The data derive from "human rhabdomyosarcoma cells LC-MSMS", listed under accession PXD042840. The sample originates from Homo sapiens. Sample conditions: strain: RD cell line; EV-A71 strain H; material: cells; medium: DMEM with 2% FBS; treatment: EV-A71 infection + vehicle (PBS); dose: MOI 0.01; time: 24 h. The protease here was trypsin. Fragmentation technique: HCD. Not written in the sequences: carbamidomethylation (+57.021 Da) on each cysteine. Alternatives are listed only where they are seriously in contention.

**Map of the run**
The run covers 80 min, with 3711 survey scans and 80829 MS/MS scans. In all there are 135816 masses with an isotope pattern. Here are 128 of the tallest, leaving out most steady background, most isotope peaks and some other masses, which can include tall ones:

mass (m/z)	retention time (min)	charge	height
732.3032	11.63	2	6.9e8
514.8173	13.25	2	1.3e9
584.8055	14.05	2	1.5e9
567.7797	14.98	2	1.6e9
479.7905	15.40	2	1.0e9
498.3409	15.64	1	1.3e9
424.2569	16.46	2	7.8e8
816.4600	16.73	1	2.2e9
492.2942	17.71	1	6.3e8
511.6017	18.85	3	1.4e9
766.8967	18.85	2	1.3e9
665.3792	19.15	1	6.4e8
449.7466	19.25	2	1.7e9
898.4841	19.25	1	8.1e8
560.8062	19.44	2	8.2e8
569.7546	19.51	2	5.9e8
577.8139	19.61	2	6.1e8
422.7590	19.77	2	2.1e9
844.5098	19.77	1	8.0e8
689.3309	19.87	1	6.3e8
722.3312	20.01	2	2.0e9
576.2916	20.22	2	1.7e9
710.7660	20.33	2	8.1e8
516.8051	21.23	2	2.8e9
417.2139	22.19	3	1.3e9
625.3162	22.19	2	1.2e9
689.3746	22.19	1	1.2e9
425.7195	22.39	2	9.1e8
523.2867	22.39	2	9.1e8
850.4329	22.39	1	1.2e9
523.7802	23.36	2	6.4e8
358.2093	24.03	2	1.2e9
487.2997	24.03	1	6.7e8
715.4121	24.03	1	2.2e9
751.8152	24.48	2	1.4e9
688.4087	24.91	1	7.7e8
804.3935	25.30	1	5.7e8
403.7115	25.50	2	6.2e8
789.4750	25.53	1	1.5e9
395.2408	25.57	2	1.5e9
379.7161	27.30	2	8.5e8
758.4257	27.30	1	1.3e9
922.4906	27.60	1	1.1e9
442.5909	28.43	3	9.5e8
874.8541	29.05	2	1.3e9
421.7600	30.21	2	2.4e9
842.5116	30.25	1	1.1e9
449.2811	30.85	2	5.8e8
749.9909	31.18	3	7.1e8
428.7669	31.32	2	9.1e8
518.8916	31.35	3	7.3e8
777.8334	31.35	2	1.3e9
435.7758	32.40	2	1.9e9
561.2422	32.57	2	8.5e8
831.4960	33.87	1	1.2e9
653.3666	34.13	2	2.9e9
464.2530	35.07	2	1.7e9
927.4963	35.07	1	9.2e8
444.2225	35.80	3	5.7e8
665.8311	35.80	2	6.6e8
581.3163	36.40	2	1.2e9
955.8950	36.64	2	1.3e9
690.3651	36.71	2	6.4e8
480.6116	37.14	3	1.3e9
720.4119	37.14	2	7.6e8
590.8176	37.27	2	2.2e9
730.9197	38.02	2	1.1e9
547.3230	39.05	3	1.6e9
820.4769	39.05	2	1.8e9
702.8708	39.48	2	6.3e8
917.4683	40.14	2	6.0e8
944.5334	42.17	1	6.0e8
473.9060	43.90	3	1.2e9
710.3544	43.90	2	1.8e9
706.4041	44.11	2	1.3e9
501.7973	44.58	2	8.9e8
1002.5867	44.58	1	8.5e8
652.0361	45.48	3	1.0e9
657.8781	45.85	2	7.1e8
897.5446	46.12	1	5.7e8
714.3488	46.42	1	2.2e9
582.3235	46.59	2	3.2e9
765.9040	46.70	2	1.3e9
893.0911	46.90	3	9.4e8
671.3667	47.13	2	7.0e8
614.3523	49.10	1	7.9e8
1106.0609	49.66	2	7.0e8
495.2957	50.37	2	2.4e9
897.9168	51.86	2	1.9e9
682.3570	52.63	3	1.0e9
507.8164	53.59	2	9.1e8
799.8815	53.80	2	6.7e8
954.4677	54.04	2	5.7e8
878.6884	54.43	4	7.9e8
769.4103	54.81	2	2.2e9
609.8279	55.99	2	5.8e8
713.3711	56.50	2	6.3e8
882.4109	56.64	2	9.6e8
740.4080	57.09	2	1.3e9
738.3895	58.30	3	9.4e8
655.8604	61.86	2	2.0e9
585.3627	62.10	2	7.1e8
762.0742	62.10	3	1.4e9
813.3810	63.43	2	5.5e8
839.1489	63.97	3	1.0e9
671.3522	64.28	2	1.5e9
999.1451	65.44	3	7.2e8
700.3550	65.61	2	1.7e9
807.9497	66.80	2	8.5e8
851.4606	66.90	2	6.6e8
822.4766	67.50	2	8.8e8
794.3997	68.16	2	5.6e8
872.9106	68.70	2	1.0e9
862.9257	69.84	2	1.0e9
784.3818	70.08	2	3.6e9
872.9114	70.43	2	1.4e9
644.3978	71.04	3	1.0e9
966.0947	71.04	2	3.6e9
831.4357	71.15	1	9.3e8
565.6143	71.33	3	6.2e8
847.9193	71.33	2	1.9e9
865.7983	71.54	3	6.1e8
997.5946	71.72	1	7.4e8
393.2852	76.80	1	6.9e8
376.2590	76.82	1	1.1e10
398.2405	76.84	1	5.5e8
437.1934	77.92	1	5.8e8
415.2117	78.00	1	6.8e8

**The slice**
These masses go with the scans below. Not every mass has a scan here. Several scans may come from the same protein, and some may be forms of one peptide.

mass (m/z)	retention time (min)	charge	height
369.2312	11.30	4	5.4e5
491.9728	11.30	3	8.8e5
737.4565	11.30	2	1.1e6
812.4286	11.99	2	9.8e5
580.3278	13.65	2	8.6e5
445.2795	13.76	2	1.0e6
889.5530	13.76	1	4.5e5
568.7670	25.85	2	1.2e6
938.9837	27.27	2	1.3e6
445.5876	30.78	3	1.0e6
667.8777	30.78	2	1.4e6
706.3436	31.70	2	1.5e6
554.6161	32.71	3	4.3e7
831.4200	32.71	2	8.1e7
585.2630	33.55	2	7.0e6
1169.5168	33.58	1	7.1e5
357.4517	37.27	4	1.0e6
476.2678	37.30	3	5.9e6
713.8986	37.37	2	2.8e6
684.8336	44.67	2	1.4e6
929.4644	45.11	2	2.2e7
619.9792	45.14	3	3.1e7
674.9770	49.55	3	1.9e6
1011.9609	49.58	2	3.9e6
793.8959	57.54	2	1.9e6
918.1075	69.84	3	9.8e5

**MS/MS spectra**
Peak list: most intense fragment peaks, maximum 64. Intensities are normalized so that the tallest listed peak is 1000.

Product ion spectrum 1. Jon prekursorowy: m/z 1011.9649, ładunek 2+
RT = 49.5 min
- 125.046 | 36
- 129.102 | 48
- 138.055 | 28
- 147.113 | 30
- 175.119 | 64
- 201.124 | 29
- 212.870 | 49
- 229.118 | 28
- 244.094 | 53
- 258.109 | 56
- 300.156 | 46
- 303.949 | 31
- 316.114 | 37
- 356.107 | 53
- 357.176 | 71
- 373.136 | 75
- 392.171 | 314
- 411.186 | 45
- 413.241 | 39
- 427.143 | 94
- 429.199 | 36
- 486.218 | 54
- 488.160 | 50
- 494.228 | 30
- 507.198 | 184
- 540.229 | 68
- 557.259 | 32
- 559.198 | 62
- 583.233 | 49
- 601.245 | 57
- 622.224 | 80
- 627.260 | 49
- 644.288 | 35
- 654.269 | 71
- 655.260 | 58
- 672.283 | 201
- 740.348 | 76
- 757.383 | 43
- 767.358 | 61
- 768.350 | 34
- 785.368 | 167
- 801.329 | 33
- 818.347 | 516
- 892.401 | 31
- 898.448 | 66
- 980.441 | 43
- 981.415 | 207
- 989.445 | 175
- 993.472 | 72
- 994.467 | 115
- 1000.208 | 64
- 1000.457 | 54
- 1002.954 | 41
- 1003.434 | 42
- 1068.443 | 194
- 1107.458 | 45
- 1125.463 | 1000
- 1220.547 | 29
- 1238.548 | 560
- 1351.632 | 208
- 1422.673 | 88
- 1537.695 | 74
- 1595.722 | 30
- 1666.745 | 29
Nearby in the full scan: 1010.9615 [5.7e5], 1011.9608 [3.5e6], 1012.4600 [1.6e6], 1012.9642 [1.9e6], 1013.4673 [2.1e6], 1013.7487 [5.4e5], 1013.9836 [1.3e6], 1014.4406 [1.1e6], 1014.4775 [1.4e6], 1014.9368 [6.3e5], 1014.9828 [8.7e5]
Proposed peptide: LDQEDALLGSYPVDDGCR (very strong)
Source protein: Tubulin-folding cofactor B (TBCB, Q99426)
Identified fragments:
- y1, 175.12
- a2, 201.12
- b2, 229.12
- internal DQ, 244.09
- internal QE, 258.11
- internal DAL, 300.16
- internal EDA, 316.11
- b3, 357.18
- internal DQE, 373.14
- y3, 392.17
- internal DALL, 413.24
- internal EDAL, 429.20
- b4, 486.22
- internal DQED, 488.16
- y4, 507.20
- b5-H2O, 583.23
- b5, 601.25
- y5, 622.22
- a6, 644.29
- b6-H2O, 654.27
- b6-NH3, 655.26
- b6, 672.28
- b7-H2O, 767.36
- b7, 785.37
- y7, 818.35
- b8, 898.45
- y8, 981.42
- parent-H2O^2+, 1002.95
- y9, 1068.44
- y10-H2O, 1107.46
- y10, 1125.46
- y11-H2O, 1220.55
- y11, 1238.55
- y12, 1351.63
- y13, 1422.67
- y14, 1537.70
- y15, 1666.75

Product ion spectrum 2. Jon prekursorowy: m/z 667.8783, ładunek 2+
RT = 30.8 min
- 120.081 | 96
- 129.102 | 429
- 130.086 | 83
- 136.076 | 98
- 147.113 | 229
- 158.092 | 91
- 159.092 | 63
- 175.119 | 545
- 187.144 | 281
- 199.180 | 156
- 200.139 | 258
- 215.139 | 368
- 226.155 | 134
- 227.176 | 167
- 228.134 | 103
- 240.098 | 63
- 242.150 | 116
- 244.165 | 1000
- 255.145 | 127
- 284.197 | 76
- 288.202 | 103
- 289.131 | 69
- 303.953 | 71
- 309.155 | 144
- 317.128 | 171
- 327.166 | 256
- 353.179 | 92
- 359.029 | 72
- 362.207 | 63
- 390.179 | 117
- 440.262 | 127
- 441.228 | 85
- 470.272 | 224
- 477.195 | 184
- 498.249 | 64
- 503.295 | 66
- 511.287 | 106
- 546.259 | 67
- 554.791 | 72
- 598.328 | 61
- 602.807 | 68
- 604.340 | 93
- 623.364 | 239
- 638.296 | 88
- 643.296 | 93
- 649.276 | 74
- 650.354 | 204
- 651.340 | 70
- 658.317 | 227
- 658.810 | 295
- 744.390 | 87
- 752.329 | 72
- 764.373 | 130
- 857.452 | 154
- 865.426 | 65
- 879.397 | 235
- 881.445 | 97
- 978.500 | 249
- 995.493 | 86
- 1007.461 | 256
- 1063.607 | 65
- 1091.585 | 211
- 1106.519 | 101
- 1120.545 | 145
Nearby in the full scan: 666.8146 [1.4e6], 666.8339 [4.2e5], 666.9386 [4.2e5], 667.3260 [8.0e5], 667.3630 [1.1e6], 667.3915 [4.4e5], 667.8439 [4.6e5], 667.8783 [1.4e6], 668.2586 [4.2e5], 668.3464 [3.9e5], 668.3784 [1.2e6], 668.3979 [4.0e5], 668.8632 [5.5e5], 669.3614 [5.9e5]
Proposed peptide: LLLNHASDNIPK (very strong)
Source protein: DNA replication complex GINS protein PSF2 (GINS2, Q9Y248)
Identified fragments:
- y1-H2O, 129.10
- y1-NH3, 130.09
- y1, 147.11
- a2, 199.18
- y2-H2O, 226.16
- b2, 227.18
- y2, 244.17
- y8^2+, 441.23
- y9^2+, 498.25
- y10^2+, 554.79
- y7, 744.39
- y8, 881.45
- b9, 978.50
- y9, 995.49
- b10, 1091.59

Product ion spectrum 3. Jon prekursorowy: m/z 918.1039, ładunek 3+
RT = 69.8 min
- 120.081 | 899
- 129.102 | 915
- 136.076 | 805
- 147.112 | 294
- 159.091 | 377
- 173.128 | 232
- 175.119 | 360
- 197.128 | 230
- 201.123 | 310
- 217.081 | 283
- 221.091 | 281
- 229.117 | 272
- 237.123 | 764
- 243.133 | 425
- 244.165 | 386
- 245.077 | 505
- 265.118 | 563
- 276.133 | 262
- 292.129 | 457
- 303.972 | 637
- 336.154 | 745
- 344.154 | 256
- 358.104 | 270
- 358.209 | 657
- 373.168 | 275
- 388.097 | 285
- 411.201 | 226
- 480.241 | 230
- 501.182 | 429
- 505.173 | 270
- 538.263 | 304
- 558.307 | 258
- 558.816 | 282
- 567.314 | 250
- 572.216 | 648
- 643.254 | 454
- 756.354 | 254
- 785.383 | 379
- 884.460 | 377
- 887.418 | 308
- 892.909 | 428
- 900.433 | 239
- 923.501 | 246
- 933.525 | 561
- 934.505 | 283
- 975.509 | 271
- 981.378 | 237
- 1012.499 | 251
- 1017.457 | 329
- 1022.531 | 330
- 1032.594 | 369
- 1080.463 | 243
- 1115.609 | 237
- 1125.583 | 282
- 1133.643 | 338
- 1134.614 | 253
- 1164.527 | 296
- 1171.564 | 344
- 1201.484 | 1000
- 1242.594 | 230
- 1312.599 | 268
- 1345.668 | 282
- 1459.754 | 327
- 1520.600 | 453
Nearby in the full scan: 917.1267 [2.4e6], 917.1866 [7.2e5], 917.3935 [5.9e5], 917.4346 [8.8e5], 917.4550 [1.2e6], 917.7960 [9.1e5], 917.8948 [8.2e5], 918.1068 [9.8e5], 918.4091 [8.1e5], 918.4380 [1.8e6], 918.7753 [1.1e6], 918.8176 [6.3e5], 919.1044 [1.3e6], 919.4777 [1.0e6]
Proposed peptide: YGAFVKPAVVTVGDFPEEDYGLDEI with a sodium ion in place of a proton (+21.982 Da); the site is not settled (weak)
Source protein: Tubulin-folding cofactor B (TBCB, Q99426), if the peptide is right
Identified fragments:
- imm(F), 120.08
- imm(Y), 136.08
- b2, 221.09
- y2-H2O, 243.13
- internal GAF, 276.13
- b3, 292.13
- internal TVGD, 373.17
- b5, 538.26
- b11-H2O^2+, 558.31
- b11-NH3^2+, 558.82
- b11^2+, 567.31
- b9, 933.53
- b10, 1032.59
- b11-H2O, 1115.61
- b11, 1133.64
- y10, 1201.48
- y13, 1520.60

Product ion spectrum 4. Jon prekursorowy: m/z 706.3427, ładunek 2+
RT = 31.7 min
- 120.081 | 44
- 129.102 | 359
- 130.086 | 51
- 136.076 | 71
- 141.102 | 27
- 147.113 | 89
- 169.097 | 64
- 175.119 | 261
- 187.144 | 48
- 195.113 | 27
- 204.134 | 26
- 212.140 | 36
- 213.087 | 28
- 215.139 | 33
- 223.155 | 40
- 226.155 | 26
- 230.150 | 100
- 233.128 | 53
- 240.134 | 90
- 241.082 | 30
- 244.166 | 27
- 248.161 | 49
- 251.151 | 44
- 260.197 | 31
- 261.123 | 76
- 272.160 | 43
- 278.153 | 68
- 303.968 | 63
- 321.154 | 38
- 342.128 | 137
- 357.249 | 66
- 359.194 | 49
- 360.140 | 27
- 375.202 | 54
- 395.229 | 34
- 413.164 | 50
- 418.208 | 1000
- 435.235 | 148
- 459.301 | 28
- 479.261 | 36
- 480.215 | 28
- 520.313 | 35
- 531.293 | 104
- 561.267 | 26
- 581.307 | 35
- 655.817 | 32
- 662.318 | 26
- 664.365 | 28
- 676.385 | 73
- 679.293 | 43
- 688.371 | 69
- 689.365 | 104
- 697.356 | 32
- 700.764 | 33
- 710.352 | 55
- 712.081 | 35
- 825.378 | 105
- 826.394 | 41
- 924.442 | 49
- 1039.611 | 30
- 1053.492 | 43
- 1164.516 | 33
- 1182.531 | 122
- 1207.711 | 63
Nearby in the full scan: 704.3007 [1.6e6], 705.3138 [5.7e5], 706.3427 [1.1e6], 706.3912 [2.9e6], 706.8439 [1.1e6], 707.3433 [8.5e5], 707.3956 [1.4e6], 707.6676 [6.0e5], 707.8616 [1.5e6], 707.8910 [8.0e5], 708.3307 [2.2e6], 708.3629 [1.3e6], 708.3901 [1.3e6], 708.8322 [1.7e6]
Proposed peptide: TKEEVN(+0.98)EWFTK (very strong)
Source protein: mRNA turnover protein 4 homolog (MRTO4, Q9UKD2)
Identified fragments:
- imm(F), 120.08
- y1-H2O, 129.10
- y1-NH3, 130.09
- y1, 147.11
- b2-H2O, 212.14
- b2, 230.15
- y2, 248.16
- b3, 359.19
- y3, 395.23
- y4, 581.31
- y10^2+, 655.82
- y5, 710.35
- y6, 825.38
- y7, 924.44
- y8, 1053.49
- b9, 1164.52
- y9, 1182.53

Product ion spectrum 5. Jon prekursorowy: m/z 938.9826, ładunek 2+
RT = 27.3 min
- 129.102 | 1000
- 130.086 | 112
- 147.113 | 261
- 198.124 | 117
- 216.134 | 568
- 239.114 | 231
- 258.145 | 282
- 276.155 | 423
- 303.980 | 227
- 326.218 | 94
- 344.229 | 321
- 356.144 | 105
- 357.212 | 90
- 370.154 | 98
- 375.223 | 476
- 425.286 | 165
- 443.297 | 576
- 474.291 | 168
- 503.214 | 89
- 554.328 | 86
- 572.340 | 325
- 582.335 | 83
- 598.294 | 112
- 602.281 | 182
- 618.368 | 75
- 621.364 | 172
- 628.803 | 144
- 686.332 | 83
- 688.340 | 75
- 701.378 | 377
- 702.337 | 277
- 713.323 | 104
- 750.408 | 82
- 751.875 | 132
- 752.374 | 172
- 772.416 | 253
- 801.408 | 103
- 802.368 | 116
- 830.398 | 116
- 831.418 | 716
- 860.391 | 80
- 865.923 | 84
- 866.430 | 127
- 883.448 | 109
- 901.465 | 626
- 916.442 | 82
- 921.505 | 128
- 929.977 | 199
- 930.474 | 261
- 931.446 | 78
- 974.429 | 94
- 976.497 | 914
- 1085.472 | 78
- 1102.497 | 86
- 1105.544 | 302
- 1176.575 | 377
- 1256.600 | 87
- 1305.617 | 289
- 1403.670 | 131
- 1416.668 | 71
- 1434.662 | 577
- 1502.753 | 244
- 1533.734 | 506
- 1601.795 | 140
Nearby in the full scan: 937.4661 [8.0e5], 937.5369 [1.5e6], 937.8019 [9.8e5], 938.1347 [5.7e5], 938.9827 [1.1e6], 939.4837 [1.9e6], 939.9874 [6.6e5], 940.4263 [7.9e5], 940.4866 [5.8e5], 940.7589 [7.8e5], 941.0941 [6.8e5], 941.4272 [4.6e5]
Proposed peptide: SKKVEEAEPEEFVVEK (very strong)
Source protein: Chromobox protein homolog 3 (CBX3, Q13185)
Identified fragments:
- y1-H2O, 129.10
- y1-NH3, 130.09
- y1, 147.11
- b2-H2O, 198.12
- b2, 216.13
- y2-H2O, 258.15
- y2, 276.16
- b3-H2O, 326.22
- b3, 344.23
- internal EPE, 356.14
- y3-H2O, 357.21
- y3, 375.22
- b4-H2O, 425.29
- b4, 443.30
- y4, 474.29
- internal PEEF, 503.21
- b5-H2O, 554.33
- b5, 572.34
- internal PEEFV, 602.28
- y5, 621.36
- b11^2+, 628.80
- b6, 701.38
- b12^2+, 702.34
- y6, 750.41
- b13^2+, 751.88
- b13^2+ M+1, 752.37
- b7, 772.42
- b14^2+, 801.41
- y14^2+, 831.42
- b15^2+, 865.92
- b15^2+ M+1, 866.43
- b8-H2O, 883.45
- b8, 901.47
- parent-H2O^2+, 929.98
- parent-NH3^2+, 930.47
- y8, 976.50
- y9, 1105.54
- y10, 1176.58
- b11, 1256.60
- y11, 1305.62
- b12, 1403.67
- y12-H2O, 1416.67
- y12, 1434.66
- b13, 1502.75
- y13, 1533.73
- b14, 1601.80

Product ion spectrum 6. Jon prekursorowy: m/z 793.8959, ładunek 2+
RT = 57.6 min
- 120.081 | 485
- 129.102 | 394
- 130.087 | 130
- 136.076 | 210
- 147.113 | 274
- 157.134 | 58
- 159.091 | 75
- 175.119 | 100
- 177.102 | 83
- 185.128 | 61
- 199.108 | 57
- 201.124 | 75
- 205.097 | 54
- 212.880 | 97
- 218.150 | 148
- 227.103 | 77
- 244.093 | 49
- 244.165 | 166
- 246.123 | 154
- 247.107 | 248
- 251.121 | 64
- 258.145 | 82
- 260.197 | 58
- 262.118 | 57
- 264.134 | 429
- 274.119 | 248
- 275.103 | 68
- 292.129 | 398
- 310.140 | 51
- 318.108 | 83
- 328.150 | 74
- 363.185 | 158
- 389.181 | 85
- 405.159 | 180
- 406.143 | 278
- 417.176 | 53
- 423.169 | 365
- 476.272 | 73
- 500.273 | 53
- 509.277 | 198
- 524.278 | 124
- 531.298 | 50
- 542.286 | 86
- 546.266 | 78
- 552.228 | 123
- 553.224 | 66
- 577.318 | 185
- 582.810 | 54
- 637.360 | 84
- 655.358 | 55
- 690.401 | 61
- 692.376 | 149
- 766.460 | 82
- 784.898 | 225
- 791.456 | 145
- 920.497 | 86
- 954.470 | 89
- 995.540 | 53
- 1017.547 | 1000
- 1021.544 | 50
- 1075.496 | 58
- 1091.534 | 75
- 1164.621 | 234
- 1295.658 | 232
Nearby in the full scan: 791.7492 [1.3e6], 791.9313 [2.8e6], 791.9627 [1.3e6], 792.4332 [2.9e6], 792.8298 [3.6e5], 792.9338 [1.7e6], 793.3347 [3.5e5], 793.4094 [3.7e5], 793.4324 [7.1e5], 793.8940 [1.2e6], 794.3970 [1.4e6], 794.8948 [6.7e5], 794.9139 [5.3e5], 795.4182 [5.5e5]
Proposed peptide: QYMFPETLTISEK (very strong)
Source protein: Alpha-1,6-mannosyl-glycoprotein 2-beta-N-acetylglucosaminyltransferase (MGAT2, Q10469)
Identified fragments:
- imm(F), 120.08
- y1-H2O, 129.10
- y1-NH3, 130.09
- imm(Y), 136.08
- y1, 147.11
- internal PE-CO, 199.11
- internal IS, 201.12
- internal PE, 227.10
- y2-H2O, 258.15
- a2, 264.13
- b2-H2O, 274.12
- b2-NH3, 275.10
- b2, 292.13
- internal PET-H2O, 310.14
- internal PET, 328.15
- y3, 363.19
- b3-H2O, 405.16
- b3-NH3, 406.14
- b3, 423.17
- y4, 476.27
- y9-H2O^2+, 500.27
- y9^2+, 509.28
- b4-H2O, 552.23
- y5, 577.32
- y10^2+, 582.81
- y6, 690.40
- parent-H2O^2+, 784.90
- y7, 791.46
- y8, 920.50
- y9, 1017.55
- y10, 1164.62
- y11, 1295.66

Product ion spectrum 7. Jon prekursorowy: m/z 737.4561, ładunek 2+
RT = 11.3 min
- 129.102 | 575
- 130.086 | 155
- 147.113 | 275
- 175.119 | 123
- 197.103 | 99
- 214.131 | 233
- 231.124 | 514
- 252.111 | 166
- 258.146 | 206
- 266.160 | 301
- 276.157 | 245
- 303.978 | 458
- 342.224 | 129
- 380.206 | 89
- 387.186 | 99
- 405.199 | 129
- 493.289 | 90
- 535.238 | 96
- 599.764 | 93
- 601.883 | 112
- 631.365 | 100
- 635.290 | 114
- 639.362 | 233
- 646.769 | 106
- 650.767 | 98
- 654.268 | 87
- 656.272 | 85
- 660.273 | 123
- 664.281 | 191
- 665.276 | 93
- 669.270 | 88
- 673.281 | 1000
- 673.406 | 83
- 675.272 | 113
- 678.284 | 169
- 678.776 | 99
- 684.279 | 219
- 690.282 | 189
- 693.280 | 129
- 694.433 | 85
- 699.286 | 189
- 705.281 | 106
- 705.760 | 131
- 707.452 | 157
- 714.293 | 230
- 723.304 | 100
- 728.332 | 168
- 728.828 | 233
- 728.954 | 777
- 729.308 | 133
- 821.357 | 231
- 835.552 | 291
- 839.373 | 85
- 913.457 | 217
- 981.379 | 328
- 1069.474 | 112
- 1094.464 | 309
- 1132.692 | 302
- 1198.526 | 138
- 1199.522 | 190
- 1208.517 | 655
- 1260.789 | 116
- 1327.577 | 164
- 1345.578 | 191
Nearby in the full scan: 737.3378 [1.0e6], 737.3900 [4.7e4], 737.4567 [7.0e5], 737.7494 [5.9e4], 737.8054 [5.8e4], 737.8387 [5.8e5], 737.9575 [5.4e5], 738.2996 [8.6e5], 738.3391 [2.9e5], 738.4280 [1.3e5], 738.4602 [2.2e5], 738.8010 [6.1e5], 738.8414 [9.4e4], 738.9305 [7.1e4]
Proposed peptide: GRKPAEKPLPKPR (very strong)
Source protein: Hepatoma-derived growth factor-related protein 2 (HDGFL2, Q7Z4V5)
Identified fragments:
- y1, 175.12
- b2-NH3, 197.10
- b2, 214.13
- b3, 342.22
- b5-NH3, 493.29
- b11^2+, 601.88
- b6, 639.36
- y6, 707.45
- parent-NH3^2+, 728.95
- y7, 835.55
- y10, 1132.69
- y11, 1260.79
Likely interfering peptide: KHNLCGETEEEK/2 at m/z 737.34, with y1 147.11, b2 266.16, y2 276.16, b3 380.21, y3 405.20, y5 635.29, y7 821.36, b9 1069.47, y9 1094.46, b10 1198.53, y10 1208.52, y11 1345.58

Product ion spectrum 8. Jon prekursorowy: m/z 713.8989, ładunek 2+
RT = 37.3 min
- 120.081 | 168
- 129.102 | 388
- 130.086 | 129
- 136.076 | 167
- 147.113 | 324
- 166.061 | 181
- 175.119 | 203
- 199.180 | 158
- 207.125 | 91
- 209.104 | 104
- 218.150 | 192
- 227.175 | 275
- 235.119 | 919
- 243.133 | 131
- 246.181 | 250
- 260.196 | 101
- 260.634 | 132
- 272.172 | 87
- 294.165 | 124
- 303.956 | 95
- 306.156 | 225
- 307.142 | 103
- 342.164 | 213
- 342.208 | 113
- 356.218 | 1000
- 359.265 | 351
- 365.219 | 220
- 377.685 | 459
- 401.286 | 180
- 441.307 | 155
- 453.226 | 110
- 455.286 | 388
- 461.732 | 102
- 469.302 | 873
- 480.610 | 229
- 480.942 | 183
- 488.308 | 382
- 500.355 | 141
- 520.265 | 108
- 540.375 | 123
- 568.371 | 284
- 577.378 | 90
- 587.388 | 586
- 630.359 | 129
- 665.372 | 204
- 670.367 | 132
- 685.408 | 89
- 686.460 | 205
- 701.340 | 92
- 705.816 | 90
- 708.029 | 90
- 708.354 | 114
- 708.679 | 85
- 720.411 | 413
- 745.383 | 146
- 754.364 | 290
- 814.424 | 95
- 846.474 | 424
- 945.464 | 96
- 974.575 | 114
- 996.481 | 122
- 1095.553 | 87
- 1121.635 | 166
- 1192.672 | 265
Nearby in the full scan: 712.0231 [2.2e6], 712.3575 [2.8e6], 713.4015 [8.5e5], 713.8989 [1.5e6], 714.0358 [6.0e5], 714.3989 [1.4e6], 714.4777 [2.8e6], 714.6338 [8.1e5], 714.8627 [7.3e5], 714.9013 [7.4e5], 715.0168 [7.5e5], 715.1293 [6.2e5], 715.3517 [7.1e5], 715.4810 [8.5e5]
Proposed peptide: PHAFKPGDLVFAK (very strong)
Source protein: Hepatoma-derived growth factor-related protein 2 (HDGFL2, Q7Z4V5)
Identified fragments:
- imm(F), 120.08
- y1-H2O, 129.10
- y1-NH3, 130.09
- y1, 147.11
- a2, 207.13
- y2, 218.15
- b2, 235.12
- b3, 306.16
- y3, 365.22
- b4, 453.23
- y12^2+, 665.37
- y8, 846.47
- y9, 974.58
- y10, 1121.64
- y11, 1192.67

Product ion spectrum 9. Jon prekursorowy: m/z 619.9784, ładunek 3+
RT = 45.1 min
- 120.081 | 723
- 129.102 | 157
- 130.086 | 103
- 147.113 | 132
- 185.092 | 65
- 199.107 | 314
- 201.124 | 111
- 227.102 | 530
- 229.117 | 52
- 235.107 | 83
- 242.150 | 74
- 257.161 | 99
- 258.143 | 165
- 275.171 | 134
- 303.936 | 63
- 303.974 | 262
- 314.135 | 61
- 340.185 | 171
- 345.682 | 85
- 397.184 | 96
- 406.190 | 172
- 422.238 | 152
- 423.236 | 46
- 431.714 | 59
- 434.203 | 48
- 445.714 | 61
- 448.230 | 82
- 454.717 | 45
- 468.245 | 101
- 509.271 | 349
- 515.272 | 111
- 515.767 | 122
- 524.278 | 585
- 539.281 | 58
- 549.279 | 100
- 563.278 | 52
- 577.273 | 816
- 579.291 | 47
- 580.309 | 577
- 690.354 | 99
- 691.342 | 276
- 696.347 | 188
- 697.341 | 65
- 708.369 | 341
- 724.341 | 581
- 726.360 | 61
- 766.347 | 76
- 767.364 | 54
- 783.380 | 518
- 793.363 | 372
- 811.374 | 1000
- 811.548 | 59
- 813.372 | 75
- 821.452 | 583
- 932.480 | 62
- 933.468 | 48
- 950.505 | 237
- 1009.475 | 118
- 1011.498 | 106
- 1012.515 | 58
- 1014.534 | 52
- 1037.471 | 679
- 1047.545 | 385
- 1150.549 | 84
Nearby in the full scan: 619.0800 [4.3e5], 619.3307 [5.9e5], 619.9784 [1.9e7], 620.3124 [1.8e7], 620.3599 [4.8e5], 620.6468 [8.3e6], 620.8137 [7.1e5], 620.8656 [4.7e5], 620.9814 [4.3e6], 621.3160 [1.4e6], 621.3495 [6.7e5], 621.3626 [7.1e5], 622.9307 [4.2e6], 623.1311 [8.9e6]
Proposed peptide: RFGSEFSPELQASFQK (very strong)
Source protein: Hemoglobin fetal subunit beta (P02081, Bos taurus) (or a close relative), a common contaminant
Identified fragments:
- imm(F), 120.08
- y1-H2O, 129.10
- y1-NH3, 130.09
- y1, 147.11
- internal SP, 185.09
- internal PE-CO, 199.11
- internal PE, 227.10
- internal FS, 235.11
- internal LQ, 242.15
- y2-H2O, 257.16
- y2-NH3, 258.14
- y2, 275.17
- internal SPE, 314.14
- internal PEL, 340.19
- y6-H2O^2+, 345.68
- b7-H2O^2+, 397.18
- b7^2+, 406.19
- y3, 422.24
- internal QASF, 434.20
- b8-H2O^2+, 445.71
- b4, 448.23
- b8^2+, 454.72
- internal PELQ, 468.25
- y4, 509.27
- y9-H2O^2+, 515.27
- y9-NH3^2+, 515.77
- y9^2+, 524.28
- internal PELQA, 539.28
- a5, 549.28
- y5-NH3, 563.28
- b5, 577.27
- y5, 580.31
- y6-H2O, 690.35
- y6-NH3, 691.34
- a6, 696.35
- y12-NH3^2+, 697.34
- y6, 708.37
- b6, 724.34
- b14-H2O^2+, 783.38
- b7-H2O, 793.36
- b7, 811.37
- y7, 821.45
- y8-H2O, 932.48
- y8-NH3, 933.47
- a9, 1009.48
- b9, 1037.47
- y9, 1047.55
- b10, 1150.55

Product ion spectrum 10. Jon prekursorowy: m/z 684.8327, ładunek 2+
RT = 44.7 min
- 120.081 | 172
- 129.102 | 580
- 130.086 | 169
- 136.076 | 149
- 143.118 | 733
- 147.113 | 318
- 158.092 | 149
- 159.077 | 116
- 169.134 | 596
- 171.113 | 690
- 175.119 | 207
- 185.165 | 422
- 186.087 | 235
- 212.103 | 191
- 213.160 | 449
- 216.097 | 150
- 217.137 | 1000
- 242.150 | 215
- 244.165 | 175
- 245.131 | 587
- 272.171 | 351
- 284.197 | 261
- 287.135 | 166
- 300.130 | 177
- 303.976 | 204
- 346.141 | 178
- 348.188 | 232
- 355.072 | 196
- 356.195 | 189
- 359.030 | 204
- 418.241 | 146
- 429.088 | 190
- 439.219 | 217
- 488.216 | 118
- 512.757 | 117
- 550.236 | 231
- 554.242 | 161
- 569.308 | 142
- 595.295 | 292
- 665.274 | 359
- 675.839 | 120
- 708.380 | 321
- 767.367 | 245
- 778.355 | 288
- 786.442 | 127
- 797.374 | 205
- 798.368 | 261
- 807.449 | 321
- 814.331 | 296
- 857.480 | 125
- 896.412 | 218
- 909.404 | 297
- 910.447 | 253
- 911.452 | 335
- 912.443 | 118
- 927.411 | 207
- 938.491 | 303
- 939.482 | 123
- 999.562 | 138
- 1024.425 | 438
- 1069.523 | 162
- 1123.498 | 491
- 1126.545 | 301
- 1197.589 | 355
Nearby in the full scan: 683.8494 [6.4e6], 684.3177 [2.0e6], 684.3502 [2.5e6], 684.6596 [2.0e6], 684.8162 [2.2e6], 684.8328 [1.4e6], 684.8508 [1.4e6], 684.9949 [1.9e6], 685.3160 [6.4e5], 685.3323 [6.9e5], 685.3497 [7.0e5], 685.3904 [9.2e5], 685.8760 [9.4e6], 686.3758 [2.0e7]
Proposed peptide: NANMMVLGHEPR (strong)
Source protein: 26S proteasome non-ATPase regulatory subunit 14 (PSMD14, O00487)
Identified fragments:
- a2, 158.09
- y1, 175.12
- b2, 186.09
- y2, 272.17
- b3, 300.13
- y5, 595.30
- y6, 708.38
- y7, 807.45
- y8, 938.49
- y9, 1069.52

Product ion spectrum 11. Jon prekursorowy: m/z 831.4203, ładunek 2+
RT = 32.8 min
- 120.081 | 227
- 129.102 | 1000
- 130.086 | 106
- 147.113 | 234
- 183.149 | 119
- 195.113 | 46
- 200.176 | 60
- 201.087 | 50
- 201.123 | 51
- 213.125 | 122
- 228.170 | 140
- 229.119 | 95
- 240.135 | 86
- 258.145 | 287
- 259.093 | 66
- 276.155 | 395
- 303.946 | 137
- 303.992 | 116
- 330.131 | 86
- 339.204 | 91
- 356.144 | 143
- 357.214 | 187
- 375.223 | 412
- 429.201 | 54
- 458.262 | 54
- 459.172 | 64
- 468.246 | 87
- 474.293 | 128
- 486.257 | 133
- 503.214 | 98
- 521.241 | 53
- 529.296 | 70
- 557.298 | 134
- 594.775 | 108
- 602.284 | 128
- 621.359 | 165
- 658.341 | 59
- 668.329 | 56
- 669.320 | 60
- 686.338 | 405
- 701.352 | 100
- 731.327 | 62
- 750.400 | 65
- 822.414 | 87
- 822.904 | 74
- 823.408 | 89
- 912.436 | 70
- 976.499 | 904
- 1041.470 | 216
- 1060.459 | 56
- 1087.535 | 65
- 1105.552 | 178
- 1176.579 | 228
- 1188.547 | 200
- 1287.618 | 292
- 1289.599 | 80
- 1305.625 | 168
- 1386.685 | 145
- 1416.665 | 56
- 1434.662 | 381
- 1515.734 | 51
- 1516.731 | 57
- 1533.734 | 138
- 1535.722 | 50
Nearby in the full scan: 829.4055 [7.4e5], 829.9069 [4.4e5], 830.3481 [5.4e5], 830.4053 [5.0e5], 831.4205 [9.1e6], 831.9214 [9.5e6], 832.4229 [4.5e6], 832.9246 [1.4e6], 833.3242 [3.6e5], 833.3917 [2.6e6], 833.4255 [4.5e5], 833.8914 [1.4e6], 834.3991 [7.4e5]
Compared with scan 5, the neutral mass is about 215.12 Da lighter. The peaks in common include scan 5's y5, y6, y8, y9, y10, y11, y12 and y13. Shifted by that mass: that scan's b4 to 228.17 (b2 here), b5 to 357.21 (b3 here), b6 to 486.26 (b4 here), b7 to 557.30 (b5 here), b8 to 686.34 (b6 here).
Proposed peptide: KVEEAEPEEFVVEK (very strong)
Source protein: Chromobox protein homolog 3 (CBX3, Q13185)
Identified fragments:
- imm(F), 120.08
- y1-H2O, 129.10
- y1-NH3, 130.09
- y1, 147.11
- a2, 200.18
- internal EA, 201.09
- internal VE-CO, 201.12
- b2, 228.17
- internal VE, 229.12
- y2-H2O, 258.15
- internal EE, 259.09
- y2, 276.16
- internal EEA, 330.13
- b3-H2O, 339.20
- internal EPE, 356.14
- b3, 357.21
- y3, 375.22
- internal VEEA, 429.20
- a4, 458.26
- internal EEAE, 459.17
- b4-H2O, 468.25
- y4, 474.29
- b4, 486.26
- internal PEEF, 503.21
- b9^2+, 521.24
- a5, 529.30
- b5, 557.30
- b10^2+, 594.78
- internal PEEFV, 602.28
- y5, 621.36
- a6, 658.34
- b6-H2O, 668.33
- b6-NH3, 669.32
- b6, 686.34
- internal PEEFVV, 701.35
- y6, 750.40
- parent-H2O^2+, 822.41
- parent-NH3^2+, 822.90
- parent-NH3^2+ M+1, 823.41
- b8, 912.44
- y8, 976.50
- b9, 1041.47
- y9-H2O, 1087.54
- y9, 1105.55
- y10, 1176.58
- b10, 1188.55
- b11, 1287.62
- y11, 1305.63
- b12, 1386.69
- y12-H2O, 1416.67
- y12, 1434.66
- b13, 1515.73
- b13 M+1, 1516.73
- y13, 1533.73

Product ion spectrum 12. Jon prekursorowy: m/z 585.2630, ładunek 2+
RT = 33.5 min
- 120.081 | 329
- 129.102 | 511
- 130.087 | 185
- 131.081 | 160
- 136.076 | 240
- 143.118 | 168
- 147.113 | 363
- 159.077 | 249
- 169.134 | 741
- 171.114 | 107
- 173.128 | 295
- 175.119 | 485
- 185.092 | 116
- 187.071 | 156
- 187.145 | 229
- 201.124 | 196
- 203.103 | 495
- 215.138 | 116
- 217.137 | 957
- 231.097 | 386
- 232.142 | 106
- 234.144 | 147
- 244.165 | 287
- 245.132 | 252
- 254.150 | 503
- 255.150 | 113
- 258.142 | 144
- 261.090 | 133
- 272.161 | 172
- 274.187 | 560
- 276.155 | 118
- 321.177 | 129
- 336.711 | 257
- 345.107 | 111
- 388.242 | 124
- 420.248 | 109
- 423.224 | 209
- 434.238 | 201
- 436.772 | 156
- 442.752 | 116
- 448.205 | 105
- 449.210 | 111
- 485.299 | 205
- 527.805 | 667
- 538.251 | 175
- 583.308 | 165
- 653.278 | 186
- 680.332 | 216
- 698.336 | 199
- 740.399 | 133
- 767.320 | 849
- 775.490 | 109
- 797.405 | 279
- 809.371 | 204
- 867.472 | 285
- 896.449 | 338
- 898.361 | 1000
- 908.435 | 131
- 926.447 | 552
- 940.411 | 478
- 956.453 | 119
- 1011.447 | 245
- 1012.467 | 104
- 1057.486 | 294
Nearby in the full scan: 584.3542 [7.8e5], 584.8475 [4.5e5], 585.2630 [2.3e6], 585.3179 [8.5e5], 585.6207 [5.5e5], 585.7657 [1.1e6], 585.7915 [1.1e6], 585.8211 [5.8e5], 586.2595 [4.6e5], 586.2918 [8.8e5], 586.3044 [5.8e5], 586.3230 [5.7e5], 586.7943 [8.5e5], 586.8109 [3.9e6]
Proposed peptide: ASLMNDDFEK (very strong)
Source protein: Protein kinase C and casein kinase substrate in neurons protein 2 (PACSIN2, Q9UNF0)
Identified fragments:
- imm(F), 120.08
- y1-H2O, 129.10
- y1-NH3, 130.09
- a2, 131.08
- y1, 147.11
- b2, 159.08
- a3, 244.17
- b3-H2O, 254.15
- y2-H2O, 258.14
- b3, 272.16
- y2, 276.16
- internal NDD, 345.11
- y3, 423.22
- y4, 538.25
- y5, 653.28
- y6, 767.32
- y7, 898.36
- y8, 1011.45

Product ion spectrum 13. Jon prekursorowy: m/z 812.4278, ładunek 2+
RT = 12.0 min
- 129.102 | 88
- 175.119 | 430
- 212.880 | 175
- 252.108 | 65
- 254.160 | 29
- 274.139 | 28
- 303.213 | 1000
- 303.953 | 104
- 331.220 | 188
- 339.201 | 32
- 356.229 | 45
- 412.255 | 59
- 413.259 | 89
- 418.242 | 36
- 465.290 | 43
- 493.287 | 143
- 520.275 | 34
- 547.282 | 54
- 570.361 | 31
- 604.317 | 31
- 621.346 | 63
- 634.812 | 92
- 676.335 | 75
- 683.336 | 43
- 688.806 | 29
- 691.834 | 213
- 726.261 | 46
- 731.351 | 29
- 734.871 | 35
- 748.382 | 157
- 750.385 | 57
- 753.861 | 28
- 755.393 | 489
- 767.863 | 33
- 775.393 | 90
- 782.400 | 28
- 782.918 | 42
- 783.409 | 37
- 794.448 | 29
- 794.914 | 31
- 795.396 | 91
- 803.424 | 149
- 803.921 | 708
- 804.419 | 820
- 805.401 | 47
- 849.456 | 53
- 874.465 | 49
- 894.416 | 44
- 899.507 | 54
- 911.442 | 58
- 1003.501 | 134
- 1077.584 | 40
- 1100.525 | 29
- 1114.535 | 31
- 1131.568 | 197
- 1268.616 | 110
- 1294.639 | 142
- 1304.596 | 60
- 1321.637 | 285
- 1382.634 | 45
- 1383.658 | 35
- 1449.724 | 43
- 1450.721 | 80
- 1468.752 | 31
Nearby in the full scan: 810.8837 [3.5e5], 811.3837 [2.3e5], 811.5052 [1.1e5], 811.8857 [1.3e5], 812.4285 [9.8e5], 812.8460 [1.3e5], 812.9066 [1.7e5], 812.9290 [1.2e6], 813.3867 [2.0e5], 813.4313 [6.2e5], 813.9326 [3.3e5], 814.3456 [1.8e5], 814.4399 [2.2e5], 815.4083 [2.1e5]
Proposed peptide: KLNHQEVVEEDKR (very strong)
Source protein: Pre-mRNA-splicing factor SYF2 (SYF2, O95926)
Identified fragments:
- y1, 175.12
- internal NH, 252.11
- y2, 303.21
- b3-NH3, 339.20
- b3, 356.23
- y3, 418.24
- a4, 465.29
- b4, 493.29
- y4, 547.28
- b5-NH3, 604.32
- b5, 621.35
- y10^2+, 634.81
- y5, 676.34
- y11-NH3^2+, 683.34
- y11^2+, 691.83
- y12^2+, 748.38
- b6, 750.39
- y6, 775.39
- parent-H2O^2+, 803.42
- parent-NH3^2+, 803.92
- parent-NH3^2+ M+1, 804.42
- b7, 849.46
- y7, 874.47
- y8, 1003.50
- b9, 1077.58
- y9-NH3, 1114.54
- y9, 1131.57
- y10, 1268.62
- b11-NH3, 1304.60
- b11, 1321.64
- b12, 1449.72

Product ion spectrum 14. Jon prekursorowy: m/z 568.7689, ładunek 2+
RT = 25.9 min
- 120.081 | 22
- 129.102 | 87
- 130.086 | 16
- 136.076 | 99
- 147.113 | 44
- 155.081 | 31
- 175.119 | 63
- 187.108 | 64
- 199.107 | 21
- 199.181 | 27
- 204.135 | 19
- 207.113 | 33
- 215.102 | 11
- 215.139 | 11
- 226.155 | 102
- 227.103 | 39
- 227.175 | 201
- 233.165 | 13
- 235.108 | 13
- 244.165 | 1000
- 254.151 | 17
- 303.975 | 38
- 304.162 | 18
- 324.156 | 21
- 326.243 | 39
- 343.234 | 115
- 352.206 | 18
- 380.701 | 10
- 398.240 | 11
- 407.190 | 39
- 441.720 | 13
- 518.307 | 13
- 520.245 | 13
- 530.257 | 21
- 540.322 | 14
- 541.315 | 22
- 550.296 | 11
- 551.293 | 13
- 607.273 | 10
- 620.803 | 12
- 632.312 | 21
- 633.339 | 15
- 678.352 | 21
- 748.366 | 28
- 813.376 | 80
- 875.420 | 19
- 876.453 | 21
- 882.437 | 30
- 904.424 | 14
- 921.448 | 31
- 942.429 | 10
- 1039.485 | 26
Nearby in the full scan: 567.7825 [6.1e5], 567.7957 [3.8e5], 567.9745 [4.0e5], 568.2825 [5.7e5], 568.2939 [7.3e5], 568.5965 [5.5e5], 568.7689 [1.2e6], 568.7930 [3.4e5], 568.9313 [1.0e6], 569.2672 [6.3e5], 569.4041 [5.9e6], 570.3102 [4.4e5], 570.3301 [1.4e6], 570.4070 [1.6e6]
Proposed peptide: PPEPGEPEER (moderate)
Source protein: Cytochrome c oxidase assembly protein COX20, mitochondrial (COX20, Q5RI15), if the peptide is right
Identified fragments:
- y1, 175.12
- y2, 304.16
- b3, 324.16
- y7^2+, 407.19
- y9^2+, 520.25
- y4, 530.26
- b6, 607.27
- y7, 813.38
- y8, 942.43
- y9, 1039.49

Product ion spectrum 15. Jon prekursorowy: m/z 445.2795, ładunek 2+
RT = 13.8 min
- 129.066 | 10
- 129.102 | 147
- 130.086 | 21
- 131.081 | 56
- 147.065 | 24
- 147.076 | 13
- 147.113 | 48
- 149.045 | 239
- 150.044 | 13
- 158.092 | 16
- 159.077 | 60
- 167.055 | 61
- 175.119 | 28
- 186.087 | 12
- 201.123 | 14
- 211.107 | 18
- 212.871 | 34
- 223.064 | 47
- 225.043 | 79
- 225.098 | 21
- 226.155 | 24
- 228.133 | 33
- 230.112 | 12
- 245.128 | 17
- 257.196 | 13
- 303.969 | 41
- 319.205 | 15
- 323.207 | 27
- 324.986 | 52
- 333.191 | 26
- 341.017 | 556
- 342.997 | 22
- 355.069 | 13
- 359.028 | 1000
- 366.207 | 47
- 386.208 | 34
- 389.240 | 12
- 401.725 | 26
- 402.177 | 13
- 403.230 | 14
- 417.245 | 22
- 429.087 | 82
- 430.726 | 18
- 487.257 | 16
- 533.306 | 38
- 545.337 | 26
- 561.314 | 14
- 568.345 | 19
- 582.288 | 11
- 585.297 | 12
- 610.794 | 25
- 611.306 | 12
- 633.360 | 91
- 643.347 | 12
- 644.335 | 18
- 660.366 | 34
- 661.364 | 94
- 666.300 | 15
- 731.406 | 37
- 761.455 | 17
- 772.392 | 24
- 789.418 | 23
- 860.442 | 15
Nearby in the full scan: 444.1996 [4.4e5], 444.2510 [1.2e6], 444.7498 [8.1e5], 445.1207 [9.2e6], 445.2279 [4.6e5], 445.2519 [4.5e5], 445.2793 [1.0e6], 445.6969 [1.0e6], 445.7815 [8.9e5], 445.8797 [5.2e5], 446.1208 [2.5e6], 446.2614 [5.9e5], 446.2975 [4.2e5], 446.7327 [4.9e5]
Proposed peptide: KKPFIEK (strong)
Source protein: Protein LTV1 homolog (LTV1, Q96GA3)
Identified fragments:
- y1-H2O, 129.10
- y1-NH3, 130.09
- y1, 147.11
- b2, 257.20
- y3, 389.24
- y5, 633.36
- y6, 761.46

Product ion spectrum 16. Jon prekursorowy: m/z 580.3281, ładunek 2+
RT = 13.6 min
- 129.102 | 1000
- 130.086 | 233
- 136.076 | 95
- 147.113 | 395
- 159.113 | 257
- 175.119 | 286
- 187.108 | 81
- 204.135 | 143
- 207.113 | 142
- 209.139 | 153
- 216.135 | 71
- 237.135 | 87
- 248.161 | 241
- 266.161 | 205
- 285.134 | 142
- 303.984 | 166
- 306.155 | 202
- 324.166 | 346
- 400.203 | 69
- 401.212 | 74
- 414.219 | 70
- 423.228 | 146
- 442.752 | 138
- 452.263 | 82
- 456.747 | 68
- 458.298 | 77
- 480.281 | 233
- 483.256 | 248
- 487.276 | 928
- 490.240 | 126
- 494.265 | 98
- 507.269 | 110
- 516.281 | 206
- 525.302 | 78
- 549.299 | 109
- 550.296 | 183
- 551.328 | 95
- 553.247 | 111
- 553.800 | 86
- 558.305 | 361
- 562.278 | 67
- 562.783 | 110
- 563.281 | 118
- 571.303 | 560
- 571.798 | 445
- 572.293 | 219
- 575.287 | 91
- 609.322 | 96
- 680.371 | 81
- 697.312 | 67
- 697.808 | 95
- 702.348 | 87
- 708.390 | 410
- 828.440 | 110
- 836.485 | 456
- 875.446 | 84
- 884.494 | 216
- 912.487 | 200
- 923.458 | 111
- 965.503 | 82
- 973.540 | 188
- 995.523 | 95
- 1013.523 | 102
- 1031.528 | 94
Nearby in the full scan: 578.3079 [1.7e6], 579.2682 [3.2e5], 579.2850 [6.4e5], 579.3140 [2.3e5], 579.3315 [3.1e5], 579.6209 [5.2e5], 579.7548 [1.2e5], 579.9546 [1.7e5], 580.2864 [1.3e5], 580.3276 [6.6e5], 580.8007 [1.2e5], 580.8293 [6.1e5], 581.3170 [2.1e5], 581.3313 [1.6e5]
Proposed peptide: SVHKVEPITK and a sodium ion in place of a proton (+21.982 Da), position not fixed by the fragments (strong)
Source protein: Proteasome subunit alpha type-2 (PSMA2, P25787)
Identified fragments:
- y1-H2O, 129.10
- y1-NH3, 130.09
- y1, 147.11
- a2, 159.11
- b2, 187.11
- y2, 248.16
- b3-H2O, 306.16
- b3, 324.17
- b7^2+, 400.20
- b4, 452.26
- b8^2+, 456.75
- y4, 458.30
- y8^2+, 487.28
- b9^2+, 507.27
- b5, 551.33
- y5, 609.32
- b6, 702.35
- y6, 708.39
- y7, 836.49
- a8, 884.49
- b8, 912.49
- y8, 973.54
- b9-H2O, 995.52
- b9, 1013.52

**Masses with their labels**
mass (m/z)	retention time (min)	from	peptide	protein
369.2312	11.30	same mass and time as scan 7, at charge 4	GRKPAEKPLPKPR	HDGFL2
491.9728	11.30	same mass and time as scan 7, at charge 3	GRKPAEKPLPKPR	HDGFL2
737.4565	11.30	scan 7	GRKPAEKPLPKPR	HDGFL2
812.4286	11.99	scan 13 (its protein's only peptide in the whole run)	KLNHQEVVEEDKR	SYF2 (rests on one peptide)
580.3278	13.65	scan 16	SVHKVEPITK and a sodium ion in place of a proton (+21.982 Da), position not fixed by the fragments	PSMA2
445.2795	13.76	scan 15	KKPFIEK	LTV1
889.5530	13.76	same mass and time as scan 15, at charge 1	KKPFIEK	LTV1
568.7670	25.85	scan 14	PPEPGEPEER (uncertain)	COX20, if the peptide is right
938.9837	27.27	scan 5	SKKVEEAEPEEFVVEK	CBX3
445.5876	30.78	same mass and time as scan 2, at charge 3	LLLNHASDNIPK	GINS2
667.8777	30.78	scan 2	LLLNHASDNIPK	GINS2
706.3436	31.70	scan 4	TKEEVN(+0.98)EWFTK	MRTO4
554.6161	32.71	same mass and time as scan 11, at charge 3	KVEEAEPEEFVVEK	CBX3
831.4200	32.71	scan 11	KVEEAEPEEFVVEK	CBX3
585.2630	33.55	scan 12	ASLMNDDFEK	PACSIN2
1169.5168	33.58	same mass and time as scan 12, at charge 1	ASLMNDDFEK	PACSIN2
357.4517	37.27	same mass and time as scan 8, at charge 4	PHAFKPGDLVFAK	HDGFL2
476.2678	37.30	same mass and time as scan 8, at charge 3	PHAFKPGDLVFAK	HDGFL2
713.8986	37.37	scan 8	PHAFKPGDLVFAK	HDGFL2
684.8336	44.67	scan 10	NANMMVLGHEPR	PSMD14
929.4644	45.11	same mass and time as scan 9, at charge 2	RFGSEFSPELQASFQK	Hemoglobin fetal subunit beta (P02081) of Bos taurus (or a close relative), a contaminant
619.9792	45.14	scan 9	RFGSEFSPELQASFQK	Hemoglobin fetal subunit beta (P02081) of Bos taurus (or a close relative), a contaminant
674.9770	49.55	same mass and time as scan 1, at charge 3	LDQEDALLGSYPVDDGCR	TBCB
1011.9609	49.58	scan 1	LDQEDALLGSYPVDDGCR	TBCB
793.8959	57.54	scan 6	QYMFPETLTISEK	MGAT2
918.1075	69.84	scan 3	YGAFVKPAVVTVGDFPEEDYGLDEI with a sodium ion in place of a proton (+21.982 Da) (unlocalised) (only a guess)	TBCB, if the peptide is right

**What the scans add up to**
- Scans 5 and 11: 2 peptides of Chromobox protein homolog 3 (CBX3, Q13185). These scans cover residues 19-34 of its 183 residues.
- Scans 7 and 8: 2 peptides of Hepatoma-derived growth factor-related protein 2 (HDGFL2, Q7Z4V5). These scans cover residues 2-14 and 276-288 of its 671 residues.